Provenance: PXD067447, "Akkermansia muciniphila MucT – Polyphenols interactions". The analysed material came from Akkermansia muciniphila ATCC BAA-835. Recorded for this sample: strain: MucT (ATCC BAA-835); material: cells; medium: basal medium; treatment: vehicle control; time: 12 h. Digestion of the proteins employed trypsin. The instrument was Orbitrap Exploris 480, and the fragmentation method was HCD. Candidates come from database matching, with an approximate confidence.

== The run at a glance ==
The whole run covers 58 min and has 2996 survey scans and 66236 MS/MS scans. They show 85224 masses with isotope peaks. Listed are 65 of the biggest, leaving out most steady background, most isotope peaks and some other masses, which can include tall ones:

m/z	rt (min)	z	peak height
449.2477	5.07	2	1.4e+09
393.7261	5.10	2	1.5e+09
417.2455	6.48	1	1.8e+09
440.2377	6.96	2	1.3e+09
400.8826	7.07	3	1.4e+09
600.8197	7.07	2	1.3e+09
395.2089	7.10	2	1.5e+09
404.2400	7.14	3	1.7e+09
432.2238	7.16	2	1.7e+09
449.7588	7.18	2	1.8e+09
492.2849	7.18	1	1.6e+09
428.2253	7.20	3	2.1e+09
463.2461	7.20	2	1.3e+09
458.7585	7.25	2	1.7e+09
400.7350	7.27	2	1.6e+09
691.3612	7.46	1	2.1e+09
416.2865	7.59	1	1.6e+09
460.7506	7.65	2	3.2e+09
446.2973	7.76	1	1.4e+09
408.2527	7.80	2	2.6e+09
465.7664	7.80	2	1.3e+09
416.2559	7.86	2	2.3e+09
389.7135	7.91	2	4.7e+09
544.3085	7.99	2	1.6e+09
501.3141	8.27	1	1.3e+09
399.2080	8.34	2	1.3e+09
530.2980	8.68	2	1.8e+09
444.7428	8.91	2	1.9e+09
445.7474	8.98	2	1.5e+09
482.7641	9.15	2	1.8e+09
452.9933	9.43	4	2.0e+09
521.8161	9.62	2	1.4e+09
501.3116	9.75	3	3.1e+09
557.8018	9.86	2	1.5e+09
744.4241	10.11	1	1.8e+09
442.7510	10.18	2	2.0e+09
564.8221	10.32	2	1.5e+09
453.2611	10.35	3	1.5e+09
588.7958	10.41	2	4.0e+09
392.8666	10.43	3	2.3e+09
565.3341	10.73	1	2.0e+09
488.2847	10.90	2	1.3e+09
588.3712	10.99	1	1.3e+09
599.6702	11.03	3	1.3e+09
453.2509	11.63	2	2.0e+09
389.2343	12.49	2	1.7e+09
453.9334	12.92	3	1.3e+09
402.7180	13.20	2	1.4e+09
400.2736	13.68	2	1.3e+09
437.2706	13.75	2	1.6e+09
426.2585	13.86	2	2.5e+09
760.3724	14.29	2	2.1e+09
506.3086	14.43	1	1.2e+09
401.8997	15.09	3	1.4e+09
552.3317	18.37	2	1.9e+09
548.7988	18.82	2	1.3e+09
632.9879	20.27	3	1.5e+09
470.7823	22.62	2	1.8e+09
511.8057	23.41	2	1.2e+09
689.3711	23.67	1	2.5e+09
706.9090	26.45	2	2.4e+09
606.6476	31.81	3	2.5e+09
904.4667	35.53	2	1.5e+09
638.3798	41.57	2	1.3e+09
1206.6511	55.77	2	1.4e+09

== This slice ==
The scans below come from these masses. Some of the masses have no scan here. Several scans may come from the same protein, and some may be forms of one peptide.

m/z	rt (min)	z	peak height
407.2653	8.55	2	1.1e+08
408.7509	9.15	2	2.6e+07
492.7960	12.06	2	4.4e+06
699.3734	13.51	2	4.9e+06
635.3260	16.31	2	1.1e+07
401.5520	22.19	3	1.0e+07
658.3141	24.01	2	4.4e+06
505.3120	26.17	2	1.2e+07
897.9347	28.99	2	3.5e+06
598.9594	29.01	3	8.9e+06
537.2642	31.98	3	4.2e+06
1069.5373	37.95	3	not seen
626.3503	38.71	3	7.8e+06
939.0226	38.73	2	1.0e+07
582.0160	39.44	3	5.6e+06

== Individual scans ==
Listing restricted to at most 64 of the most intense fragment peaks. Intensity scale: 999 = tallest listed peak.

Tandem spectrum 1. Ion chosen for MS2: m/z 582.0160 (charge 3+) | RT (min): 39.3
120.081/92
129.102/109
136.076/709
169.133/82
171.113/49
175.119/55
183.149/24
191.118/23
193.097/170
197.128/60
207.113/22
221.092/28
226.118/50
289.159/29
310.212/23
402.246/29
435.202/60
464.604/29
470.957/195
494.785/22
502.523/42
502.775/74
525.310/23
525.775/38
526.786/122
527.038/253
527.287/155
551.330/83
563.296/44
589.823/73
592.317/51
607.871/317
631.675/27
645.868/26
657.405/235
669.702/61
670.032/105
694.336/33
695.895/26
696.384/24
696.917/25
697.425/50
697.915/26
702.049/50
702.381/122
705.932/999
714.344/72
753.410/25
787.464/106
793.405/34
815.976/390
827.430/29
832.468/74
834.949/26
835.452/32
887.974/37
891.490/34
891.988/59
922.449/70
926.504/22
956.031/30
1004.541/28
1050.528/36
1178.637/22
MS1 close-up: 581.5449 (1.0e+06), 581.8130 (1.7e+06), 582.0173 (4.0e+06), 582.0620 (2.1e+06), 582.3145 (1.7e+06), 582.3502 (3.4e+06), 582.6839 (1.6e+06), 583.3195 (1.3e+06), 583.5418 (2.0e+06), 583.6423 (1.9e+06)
ID: IGYPVLLRPSFVLGGR, 99%
Peak labels: y13 2+ (705.93), Y immonium (136.08), y15 2+ (815.98), y11 2+ (607.87), y12 2+ (657.41), y13 3+ (470.96), int GY-CO (193.10), y14 2+ (787.46), F immonium (120.08), y10 2+ (551.33), int PV-CO (169.13), y8 (832.47), int PV (197.13), y1 (175.12), y13-NH3 2+ (697.43), b2 (171.11), y4 (402.25), y3 (289.16), int GY (221.09), int PVL (310.21), y14 3+ (525.31), y9 2+ (494.79)

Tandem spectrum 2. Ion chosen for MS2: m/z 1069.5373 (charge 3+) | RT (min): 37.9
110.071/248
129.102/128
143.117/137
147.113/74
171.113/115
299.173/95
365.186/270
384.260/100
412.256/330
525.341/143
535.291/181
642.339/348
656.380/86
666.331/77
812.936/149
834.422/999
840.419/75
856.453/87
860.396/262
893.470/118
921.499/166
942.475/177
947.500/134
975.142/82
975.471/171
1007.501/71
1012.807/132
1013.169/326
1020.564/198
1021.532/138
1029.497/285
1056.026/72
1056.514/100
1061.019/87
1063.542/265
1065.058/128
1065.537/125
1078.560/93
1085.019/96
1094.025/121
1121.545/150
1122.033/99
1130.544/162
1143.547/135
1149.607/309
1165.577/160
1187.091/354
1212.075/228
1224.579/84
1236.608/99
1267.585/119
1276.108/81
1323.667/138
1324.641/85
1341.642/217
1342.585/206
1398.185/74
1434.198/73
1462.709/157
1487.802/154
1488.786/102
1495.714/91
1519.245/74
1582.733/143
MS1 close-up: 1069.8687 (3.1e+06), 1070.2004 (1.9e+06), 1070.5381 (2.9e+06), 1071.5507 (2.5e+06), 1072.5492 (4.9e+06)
ID: AVIGAIMQHVEPAGIHSGDSASMIPAMGISMK, 99%
Peak labels: y8 (834.42), b24 2+ (1187.09), b5 (412.26), b11 (1149.61), y21 2+ (1029.50), y3 (365.19), y17 2+ (860.40), H immonium (110.07), y24 2+ (1212.08), y26 2+ (1341.64), b10 (1020.56), y5 (535.29), b19 2+ (942.48), y29 3+ iso1 (975.47), b9 (921.50), b23 2+ (1130.54), y11 (1165.58), b15 (1487.80), b23-H2O 2+ (1121.55), b16 2+ (812.94), y16 (1582.73), b6 (525.34), a2 (143.12), y23 2+ (1143.55), y9 (947.50), y1-H2O (129.10), y22 2+ (1094.03), y25-NH3 2+ (1267.59), b2 (171.11), b22-NH3 2+ (1056.51), a5 (384.26), y12 (1236.61), b23-NH3 2+ (1122.03), y22-H2O 2+ (1085.02), b17 2+ (856.45), b7 (656.38), y29 3+ (975.14), y25 2+ (1276.11), y6 (666.33), y1 (147.11), y27 2+ (1398.19), b22-H2O 2+ (1056.03)

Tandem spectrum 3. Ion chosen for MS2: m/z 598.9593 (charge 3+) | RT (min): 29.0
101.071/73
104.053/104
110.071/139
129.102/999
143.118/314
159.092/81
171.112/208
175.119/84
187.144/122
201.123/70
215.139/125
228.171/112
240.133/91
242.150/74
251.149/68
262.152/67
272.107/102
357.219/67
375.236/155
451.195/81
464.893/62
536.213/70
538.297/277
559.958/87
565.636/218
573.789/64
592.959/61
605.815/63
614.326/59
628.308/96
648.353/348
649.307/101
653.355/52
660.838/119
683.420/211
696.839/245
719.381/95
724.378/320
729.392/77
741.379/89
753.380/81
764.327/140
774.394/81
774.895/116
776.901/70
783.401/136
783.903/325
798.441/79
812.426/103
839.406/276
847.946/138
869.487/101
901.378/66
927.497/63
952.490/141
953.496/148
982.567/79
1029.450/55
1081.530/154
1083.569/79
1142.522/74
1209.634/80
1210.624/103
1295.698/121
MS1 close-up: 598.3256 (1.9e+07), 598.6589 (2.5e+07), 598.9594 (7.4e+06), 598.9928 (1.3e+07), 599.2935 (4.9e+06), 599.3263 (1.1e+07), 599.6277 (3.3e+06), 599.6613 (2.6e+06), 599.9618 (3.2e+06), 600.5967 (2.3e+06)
ID: GTMIHLLQHDIECER, 99%
Peak labels: y11 2+ (696.84), y6 (764.33), H immonium (110.07), M immonium (104.05), b3-H2O (272.11), y5 (649.31), y10 2+ (628.31), y1 (175.12), y7 2+ (451.20), y12 2+ (753.38), y9 (1142.52), Q immonium (101.07), y4 (536.21), y7 (901.38), b10 2+ (573.79), p-H2O 3+ (592.96), y8 (1029.45), b6 (653.36)
Likely also present: VKEVQKEIDWYLSR/3 at m/z 598.33, with b2 (228.17), y2 (262.15), y3 (375.24), y4 (538.30), y5 (724.38), y6 (839.41), y7 (952.49), y8 (1081.53), y9 (1209.63)

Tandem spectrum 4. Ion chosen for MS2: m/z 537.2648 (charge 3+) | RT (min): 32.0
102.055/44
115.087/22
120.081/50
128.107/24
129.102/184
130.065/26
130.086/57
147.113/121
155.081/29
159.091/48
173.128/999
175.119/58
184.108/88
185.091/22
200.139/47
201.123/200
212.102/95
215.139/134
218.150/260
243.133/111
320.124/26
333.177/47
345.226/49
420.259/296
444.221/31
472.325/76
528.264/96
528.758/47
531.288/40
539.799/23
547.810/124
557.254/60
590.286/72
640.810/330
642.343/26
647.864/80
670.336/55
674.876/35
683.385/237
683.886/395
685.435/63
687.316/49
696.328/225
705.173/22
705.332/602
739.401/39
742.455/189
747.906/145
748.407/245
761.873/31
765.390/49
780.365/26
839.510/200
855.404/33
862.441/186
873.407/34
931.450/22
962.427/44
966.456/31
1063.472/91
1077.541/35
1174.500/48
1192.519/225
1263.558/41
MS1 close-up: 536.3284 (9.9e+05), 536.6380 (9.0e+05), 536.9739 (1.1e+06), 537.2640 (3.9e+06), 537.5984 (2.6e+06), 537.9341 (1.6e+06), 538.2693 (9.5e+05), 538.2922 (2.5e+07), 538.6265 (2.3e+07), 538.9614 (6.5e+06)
ID: SLETGRWGWGFDAK, 99%
Peak labels: a2 (173.13), y12 2+ (705.33), y11 2+ (640.81), y2 (218.15), y12-H2O 2+ (696.33), b2 (201.12), y1-H2O (129.10), int LE-CO (215.14), y1 (147.11), int LE (243.13), y10 2+ (590.29), b10-NH3 2+ (557.25), y1-NH3 (130.09), F immonium (120.08), W immonium (159.09), y2-H2O (200.14), y3 (333.18), E immonium (102.06), y13 2+ (761.87), b8 2+ (444.22), int GFD (320.12), y7 (780.37)

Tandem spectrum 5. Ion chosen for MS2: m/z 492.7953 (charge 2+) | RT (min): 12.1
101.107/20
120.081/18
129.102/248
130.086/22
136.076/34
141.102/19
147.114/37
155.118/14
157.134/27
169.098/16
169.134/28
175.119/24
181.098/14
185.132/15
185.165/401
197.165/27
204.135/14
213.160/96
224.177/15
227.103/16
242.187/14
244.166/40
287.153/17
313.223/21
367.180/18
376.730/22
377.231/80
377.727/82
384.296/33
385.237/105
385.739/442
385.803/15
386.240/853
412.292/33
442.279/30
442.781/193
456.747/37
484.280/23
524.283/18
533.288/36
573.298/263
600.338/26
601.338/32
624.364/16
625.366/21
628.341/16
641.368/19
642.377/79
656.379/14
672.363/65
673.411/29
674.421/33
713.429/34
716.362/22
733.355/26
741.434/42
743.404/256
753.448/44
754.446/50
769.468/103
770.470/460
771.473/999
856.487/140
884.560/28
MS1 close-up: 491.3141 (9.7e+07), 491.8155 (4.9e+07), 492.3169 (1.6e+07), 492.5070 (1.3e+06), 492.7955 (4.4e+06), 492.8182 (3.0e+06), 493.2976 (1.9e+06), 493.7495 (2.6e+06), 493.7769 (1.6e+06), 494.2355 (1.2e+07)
ID: KLAVPTAER, 90%
Peak labels: y5 (573.30), y7 (743.40), y8 (856.49), y6 (672.36), a4 (384.30), b4 (412.29), y1 (175.12), p-NH3 2+ (484.28), b3 (313.22), a1 (101.11), y5 2+ (287.15), b2-H2O (224.18), b2 (242.19)

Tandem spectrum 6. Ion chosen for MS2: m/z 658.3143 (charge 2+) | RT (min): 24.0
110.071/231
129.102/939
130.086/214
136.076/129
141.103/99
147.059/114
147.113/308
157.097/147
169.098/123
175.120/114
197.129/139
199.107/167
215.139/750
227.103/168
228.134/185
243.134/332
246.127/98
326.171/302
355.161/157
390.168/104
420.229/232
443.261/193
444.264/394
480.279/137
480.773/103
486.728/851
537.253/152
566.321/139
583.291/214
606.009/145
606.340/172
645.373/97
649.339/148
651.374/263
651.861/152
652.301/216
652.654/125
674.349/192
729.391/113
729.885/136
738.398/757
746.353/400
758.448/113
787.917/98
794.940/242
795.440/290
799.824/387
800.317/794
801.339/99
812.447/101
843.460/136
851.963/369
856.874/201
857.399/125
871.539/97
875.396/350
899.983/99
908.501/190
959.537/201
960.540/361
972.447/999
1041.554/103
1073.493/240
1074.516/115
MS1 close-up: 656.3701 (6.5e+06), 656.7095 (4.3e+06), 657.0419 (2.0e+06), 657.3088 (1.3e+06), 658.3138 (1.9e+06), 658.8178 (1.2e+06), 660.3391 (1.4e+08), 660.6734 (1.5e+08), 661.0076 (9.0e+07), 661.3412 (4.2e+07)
ID: EITPEYYC(+71.04)VK, 75%; or something else, 25%
Peak labels: y7 (972.45), y1-H2O (129.10), y7 2+ (486.73), a2 (215.14), y5 (746.35), y6 (875.40), b2 (243.13), y1 (147.11), b3-H2O (326.17), y8 (1073.49), y3 (420.23), y4 (583.29), y1-NH3 (130.09), y8 2+ (537.25), Y immonium (136.08), int PEY (390.17)

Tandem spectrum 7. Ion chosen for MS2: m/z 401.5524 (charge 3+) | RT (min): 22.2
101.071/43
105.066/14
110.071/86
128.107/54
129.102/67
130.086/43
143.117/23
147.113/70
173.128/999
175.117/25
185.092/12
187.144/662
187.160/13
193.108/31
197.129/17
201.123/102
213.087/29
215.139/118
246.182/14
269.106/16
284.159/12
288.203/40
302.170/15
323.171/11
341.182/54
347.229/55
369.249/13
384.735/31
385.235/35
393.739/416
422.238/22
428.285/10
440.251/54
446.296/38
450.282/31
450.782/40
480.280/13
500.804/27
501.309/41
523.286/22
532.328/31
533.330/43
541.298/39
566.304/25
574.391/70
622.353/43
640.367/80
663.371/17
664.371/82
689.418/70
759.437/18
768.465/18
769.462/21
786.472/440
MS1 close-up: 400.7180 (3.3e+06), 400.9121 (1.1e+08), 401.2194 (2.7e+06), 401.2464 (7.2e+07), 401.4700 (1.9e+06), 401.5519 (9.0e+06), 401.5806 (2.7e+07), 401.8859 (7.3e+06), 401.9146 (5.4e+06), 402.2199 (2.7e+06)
ID: AGDSLDKLDLR, 90%
Peak labels: a2 (101.07), y2 (288.20), y10 2+ (566.30), y1 (175.12), y6 (759.44), y8 2+ (480.28)
Likely also present: SITLPDKVTVK/3 at m/z 400.91, with y1 (147.11), b2 (201.12), y2 (246.18), b3 (302.17), y3 (347.23), y4 (446.30), y5 (574.39), y6 (689.42), y7 (786.47)

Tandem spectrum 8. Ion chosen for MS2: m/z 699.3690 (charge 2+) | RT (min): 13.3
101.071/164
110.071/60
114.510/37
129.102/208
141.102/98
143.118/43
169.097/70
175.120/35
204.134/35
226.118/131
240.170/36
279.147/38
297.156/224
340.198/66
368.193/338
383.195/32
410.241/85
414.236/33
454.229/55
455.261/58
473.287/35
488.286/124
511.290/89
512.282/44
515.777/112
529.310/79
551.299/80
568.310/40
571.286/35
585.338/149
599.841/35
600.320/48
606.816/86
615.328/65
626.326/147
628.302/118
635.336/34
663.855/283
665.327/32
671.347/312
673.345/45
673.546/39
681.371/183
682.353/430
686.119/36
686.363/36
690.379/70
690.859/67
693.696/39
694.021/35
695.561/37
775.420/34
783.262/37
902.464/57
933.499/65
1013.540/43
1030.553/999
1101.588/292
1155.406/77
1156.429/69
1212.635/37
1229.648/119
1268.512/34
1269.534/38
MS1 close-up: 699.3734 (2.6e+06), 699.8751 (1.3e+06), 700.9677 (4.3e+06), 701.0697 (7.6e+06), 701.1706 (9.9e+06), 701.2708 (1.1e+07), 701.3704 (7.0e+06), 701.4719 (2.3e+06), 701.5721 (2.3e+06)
ID: APQAPSAEEITRK, 90%
Peak labels: y9 (1030.55), b4 (368.19), y10 (1101.59), y12 2+ (663.86), b3 (297.16), y1-H2O (129.10), Q immonium (101.07), b12 2+ (626.33), int PQ (226.12), y11 (1229.65), y9 2+ (515.78), a2 (141.10), y11-NH3 2+ (606.82), y10 2+ (551.30), b2 (169.10), p-NH3 2+ (690.86), a4 (340.20), y11 2+ (615.33), y8 (933.50), b3-H2O (279.15)

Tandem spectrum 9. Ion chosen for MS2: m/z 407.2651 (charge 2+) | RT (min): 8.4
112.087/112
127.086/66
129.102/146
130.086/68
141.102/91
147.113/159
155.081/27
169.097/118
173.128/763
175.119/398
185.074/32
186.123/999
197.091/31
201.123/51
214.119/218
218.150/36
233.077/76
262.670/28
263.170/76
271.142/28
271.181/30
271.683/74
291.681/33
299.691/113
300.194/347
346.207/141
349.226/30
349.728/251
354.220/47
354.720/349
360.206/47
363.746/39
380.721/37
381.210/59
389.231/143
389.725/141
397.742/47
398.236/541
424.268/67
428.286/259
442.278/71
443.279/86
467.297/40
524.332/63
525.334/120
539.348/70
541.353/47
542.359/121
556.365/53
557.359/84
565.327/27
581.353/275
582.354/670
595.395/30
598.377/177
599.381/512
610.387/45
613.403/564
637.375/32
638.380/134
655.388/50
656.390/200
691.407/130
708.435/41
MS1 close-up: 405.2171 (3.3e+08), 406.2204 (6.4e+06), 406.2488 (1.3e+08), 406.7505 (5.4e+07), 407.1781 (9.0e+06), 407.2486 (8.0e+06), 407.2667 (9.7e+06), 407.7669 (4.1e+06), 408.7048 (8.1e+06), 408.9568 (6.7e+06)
ID: SIGKPLAK, 99%
Peak labels: a2 (173.13), y6 (613.40), y4 (428.29), y1 (147.11), y1-H2O (129.10), y1-NH3 (130.09), b2 (201.12), y7 2+ (363.75), y2 (218.15)
Likely also present: NVGPIRR/2 at m/z 406.25, with y1 (175.12), b2 (214.12), b3 (271.14), y4 (541.35), y5 (598.38), b6 (637.38)

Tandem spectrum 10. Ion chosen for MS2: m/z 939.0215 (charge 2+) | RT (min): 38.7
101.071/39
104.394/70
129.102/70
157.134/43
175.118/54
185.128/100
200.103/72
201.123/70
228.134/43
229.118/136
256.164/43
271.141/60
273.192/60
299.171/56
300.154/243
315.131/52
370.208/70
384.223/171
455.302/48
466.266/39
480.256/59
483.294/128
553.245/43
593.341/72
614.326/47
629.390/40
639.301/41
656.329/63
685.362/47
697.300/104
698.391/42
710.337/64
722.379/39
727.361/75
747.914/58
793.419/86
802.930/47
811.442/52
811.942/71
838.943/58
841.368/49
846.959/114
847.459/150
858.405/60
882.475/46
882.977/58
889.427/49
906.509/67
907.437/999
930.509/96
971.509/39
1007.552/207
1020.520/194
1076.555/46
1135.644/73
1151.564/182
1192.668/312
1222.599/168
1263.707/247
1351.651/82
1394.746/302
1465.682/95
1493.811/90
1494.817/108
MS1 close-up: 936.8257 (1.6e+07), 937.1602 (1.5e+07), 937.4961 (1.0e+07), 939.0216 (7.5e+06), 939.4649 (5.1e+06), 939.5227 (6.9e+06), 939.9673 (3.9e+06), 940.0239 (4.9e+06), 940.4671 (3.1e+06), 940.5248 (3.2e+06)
ID: LAAQVMAGKTLAELGFTR, 99%
Peak labels: y11 (1192.67), y13 (1394.75), y12 (1263.71), int ELG (300.15), y9 (1007.55), b4 (384.22), y16 2+ iso1 (847.46), b5 (483.29), y16 2+ (846.96), y14 iso1 (1494.82), b2 (185.13), p-NH3 2+ (930.51), y14 (1493.81), y7 (793.42), y10 (1135.64), y5 (593.34), y15 2+ iso1 (811.94), int AAQV (370.21), y8 (906.51), int AAQ (271.14), y4 (480.26), y17 2+ iso1 (882.98), int AQV (299.17), y1 (175.12), y15 2+ (811.44), b6 (614.33), y15-NH3 2+ (802.93), b7 (685.36), y17 2+ (882.48), a2 (157.13), b3 (256.16), y6 (722.38), Q immonium (101.07), b5-NH3 (466.27)

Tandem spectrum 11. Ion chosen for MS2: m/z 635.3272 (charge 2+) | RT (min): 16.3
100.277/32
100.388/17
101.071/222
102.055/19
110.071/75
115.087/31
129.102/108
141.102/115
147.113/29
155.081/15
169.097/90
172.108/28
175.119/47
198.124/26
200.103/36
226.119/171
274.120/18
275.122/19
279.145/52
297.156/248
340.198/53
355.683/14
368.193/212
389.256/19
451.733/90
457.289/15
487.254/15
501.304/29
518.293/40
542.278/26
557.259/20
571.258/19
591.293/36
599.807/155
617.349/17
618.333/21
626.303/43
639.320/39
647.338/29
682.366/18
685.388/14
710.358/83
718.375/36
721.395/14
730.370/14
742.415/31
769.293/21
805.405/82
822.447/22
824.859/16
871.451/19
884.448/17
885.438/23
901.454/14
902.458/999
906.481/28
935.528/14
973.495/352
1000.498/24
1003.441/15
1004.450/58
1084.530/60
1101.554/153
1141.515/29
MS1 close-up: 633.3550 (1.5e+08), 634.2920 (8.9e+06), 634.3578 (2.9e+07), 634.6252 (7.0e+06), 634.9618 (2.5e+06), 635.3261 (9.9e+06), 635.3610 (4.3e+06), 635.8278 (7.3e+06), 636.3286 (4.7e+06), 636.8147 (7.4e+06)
Compared with scan 8, the neutral mass is about 128.08 Da lighter. The peaks in common include that scan's b2, b3 and b4. Shifted by that mass, divided by the ion's charge: scan 8's y8 to 805.41 (y7 here), y9 to 902.46 (y8 here), y9 2+ to 451.73 (y8 2+ here), y10 to 973.50 (y9 here), y10 2+ to 487.25 (y9 2+ here).
ID: APQAPSAEEITR, 99%
Peak labels: y8 (902.46), y9 (973.50), b3 (297.16), Q immonium (101.07), b4 (368.19), int PQ (226.12), y11 2+ (599.81), y10 (1101.55), a2 (141.10), b2 (169.10), y8 2+ (451.73), y7 (805.41), y10-NH3 (1084.53), a4 (340.20), b3-H2O (279.15), y1 (175.12), y4 (518.29), y6 (718.38), y11-NH3 2+ (591.29), int QA (200.10), y5 (647.34), int QA-CO (172.11), int PQ-CO (198.12), y10-H2O 2+ (542.28), y8-NH3 (885.44), E immonium (102.06), y8-H2O (884.45), y9 2+ (487.25)
Likely also present: RGPQAEAPVEEGPQLAEK/3 at m/z 635.99, with y1 (147.11), b6 (639.32), y6 (685.39), b7 (710.36), y7 (742.42), y8 (871.45), b9 (906.48), y9 (1000.50)

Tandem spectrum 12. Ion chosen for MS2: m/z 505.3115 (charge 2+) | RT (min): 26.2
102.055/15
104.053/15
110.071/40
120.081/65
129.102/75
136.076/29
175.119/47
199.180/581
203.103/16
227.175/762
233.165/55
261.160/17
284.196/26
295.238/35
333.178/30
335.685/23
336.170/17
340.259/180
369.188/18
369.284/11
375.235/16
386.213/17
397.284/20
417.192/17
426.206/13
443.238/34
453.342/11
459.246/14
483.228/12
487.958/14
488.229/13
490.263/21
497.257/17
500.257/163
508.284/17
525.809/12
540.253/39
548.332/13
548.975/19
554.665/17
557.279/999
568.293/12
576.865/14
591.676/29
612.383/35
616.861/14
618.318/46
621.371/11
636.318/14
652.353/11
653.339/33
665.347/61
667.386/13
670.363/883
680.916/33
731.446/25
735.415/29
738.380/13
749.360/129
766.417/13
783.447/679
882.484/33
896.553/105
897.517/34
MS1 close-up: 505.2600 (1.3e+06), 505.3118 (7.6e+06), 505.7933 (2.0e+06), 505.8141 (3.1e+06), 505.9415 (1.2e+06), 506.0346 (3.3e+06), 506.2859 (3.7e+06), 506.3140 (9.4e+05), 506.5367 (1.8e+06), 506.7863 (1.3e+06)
ID: ILILGGGPNR, 99%
Peak labels: y6 (557.28), y7 (670.36), b2 (227.18), y8 (783.45), a2 (199.18), b3 (340.26), y5 (500.26), y1 (175.12), y6-NH3 (540.25), y4 (443.24), y7-NH3 (653.34), int ILG (284.20), y7 2+ (335.69), int LILG (397.28), y3-NH3 (369.19), y3 (386.21), y8-NH3 (766.42), y4-NH3 (426.21), y5-NH3 (483.23), b4 (453.34)
Likely also present: IFMQDLSR/2 at m/z 505.26, with b2 (261.16), y3 (375.24), y4 (490.26), y5 (618.32), y6 (749.36)

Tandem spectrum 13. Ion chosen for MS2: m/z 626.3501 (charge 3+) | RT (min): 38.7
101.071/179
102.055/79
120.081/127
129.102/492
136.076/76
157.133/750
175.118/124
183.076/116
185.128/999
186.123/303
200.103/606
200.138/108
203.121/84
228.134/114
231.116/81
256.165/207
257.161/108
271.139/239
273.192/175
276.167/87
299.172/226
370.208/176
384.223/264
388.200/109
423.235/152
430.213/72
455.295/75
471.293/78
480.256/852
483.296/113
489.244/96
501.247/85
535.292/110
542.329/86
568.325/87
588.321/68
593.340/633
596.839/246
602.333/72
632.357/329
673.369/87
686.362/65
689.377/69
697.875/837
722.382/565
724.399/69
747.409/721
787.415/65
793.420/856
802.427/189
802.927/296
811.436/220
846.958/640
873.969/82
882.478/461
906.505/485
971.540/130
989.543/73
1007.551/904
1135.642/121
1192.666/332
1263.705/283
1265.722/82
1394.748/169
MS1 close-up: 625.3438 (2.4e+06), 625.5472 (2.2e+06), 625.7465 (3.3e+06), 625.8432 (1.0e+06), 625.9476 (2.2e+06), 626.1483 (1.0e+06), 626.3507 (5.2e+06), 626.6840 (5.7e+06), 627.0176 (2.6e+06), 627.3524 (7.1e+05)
The same neutral mass as scan 10, in a different charge state and at about the same time. The peaks in common include that scan's y9, y10, y11, y12, y13, y15 2+, y16 2+ and y17 2+.
ID: LAAQVMAGKTLAELGFTR, 99%
Peak labels: b2 (185.13), y9 (1007.55), y7 (793.42), y4 (480.26), y13 2+ (697.88), a2 (157.13), y14 2+ (747.41), y16 2+ (846.96), y5 (593.34), int AQ (200.10), y6 (722.38), y8 (906.51), y17 2+ (882.48), y11 (1192.67), y12 2+ (632.36), int GK (186.12), y15-NH3 2+ (802.93), y12 (1263.71), b4 (384.22), y11 2+ (596.84), int AAQ (271.14), int AQV (299.17), y15 2+ (811.44), b3 (256.17), y15-H2O 2+ (802.43), Q immonium (101.07), int AAQV (370.21), y13 (1394.75), y3 (423.24), b10 (971.54), F immonium (120.08), y1 (175.12), y10 (1135.64), int QV (228.13), b5 (483.30), int MAGK (388.20), int AGK (257.16), int QV-CO (200.14), y2 (276.17), y10 2+ (568.33), int VM-CO (203.12), y17-NH3 2+ (873.97), int VM (231.12), E immonium (102.06), a5 (455.30), y9-H2O (989.54), int AQVM (430.21), y11-NH3 2+ (588.32)

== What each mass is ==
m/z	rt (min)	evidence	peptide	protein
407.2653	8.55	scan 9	SIGKPLAK	carB
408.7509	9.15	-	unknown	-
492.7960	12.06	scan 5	KLAVPTAER	carB
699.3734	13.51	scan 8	APQAPSAEEITRK	carB
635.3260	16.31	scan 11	APQAPSAEEITR	carB
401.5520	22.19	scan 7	AGDSLDKLDLR	carB
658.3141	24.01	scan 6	EITPEYYC(+71.04)VK (uncertain)	carB, if the peptide is right
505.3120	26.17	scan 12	ILILGGGPNR	carB
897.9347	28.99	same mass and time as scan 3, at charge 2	GTMIHLLQHDIECER	carB
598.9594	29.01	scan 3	GTMIHLLQHDIECER	carB
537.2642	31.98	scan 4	SLETGRWGWGFDAK	carB
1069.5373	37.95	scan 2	AVIGAIMQHVEPAGIHSGDSASMIPAMGISMK	carB
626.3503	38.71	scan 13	LAAQVMAGKTLAELGFTR	carB
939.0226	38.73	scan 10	LAAQVMAGKTLAELGFTR	carB
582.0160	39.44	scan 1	IGYPVLLRPSFVLGGR	carB

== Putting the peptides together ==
- Scans 1, 2, 3, 4, 5, 7, 8, 9, 10, 11, 12 and 13: 11 peptides of Carbamoyl phosphate synthase large chain (carB, B2URJ1). These scans cover residues 401-435, 472-482, 553-562, 699-714, 764-795, 847-872 and 967-981 of its 1067 residues. Scan 6 may belong here too.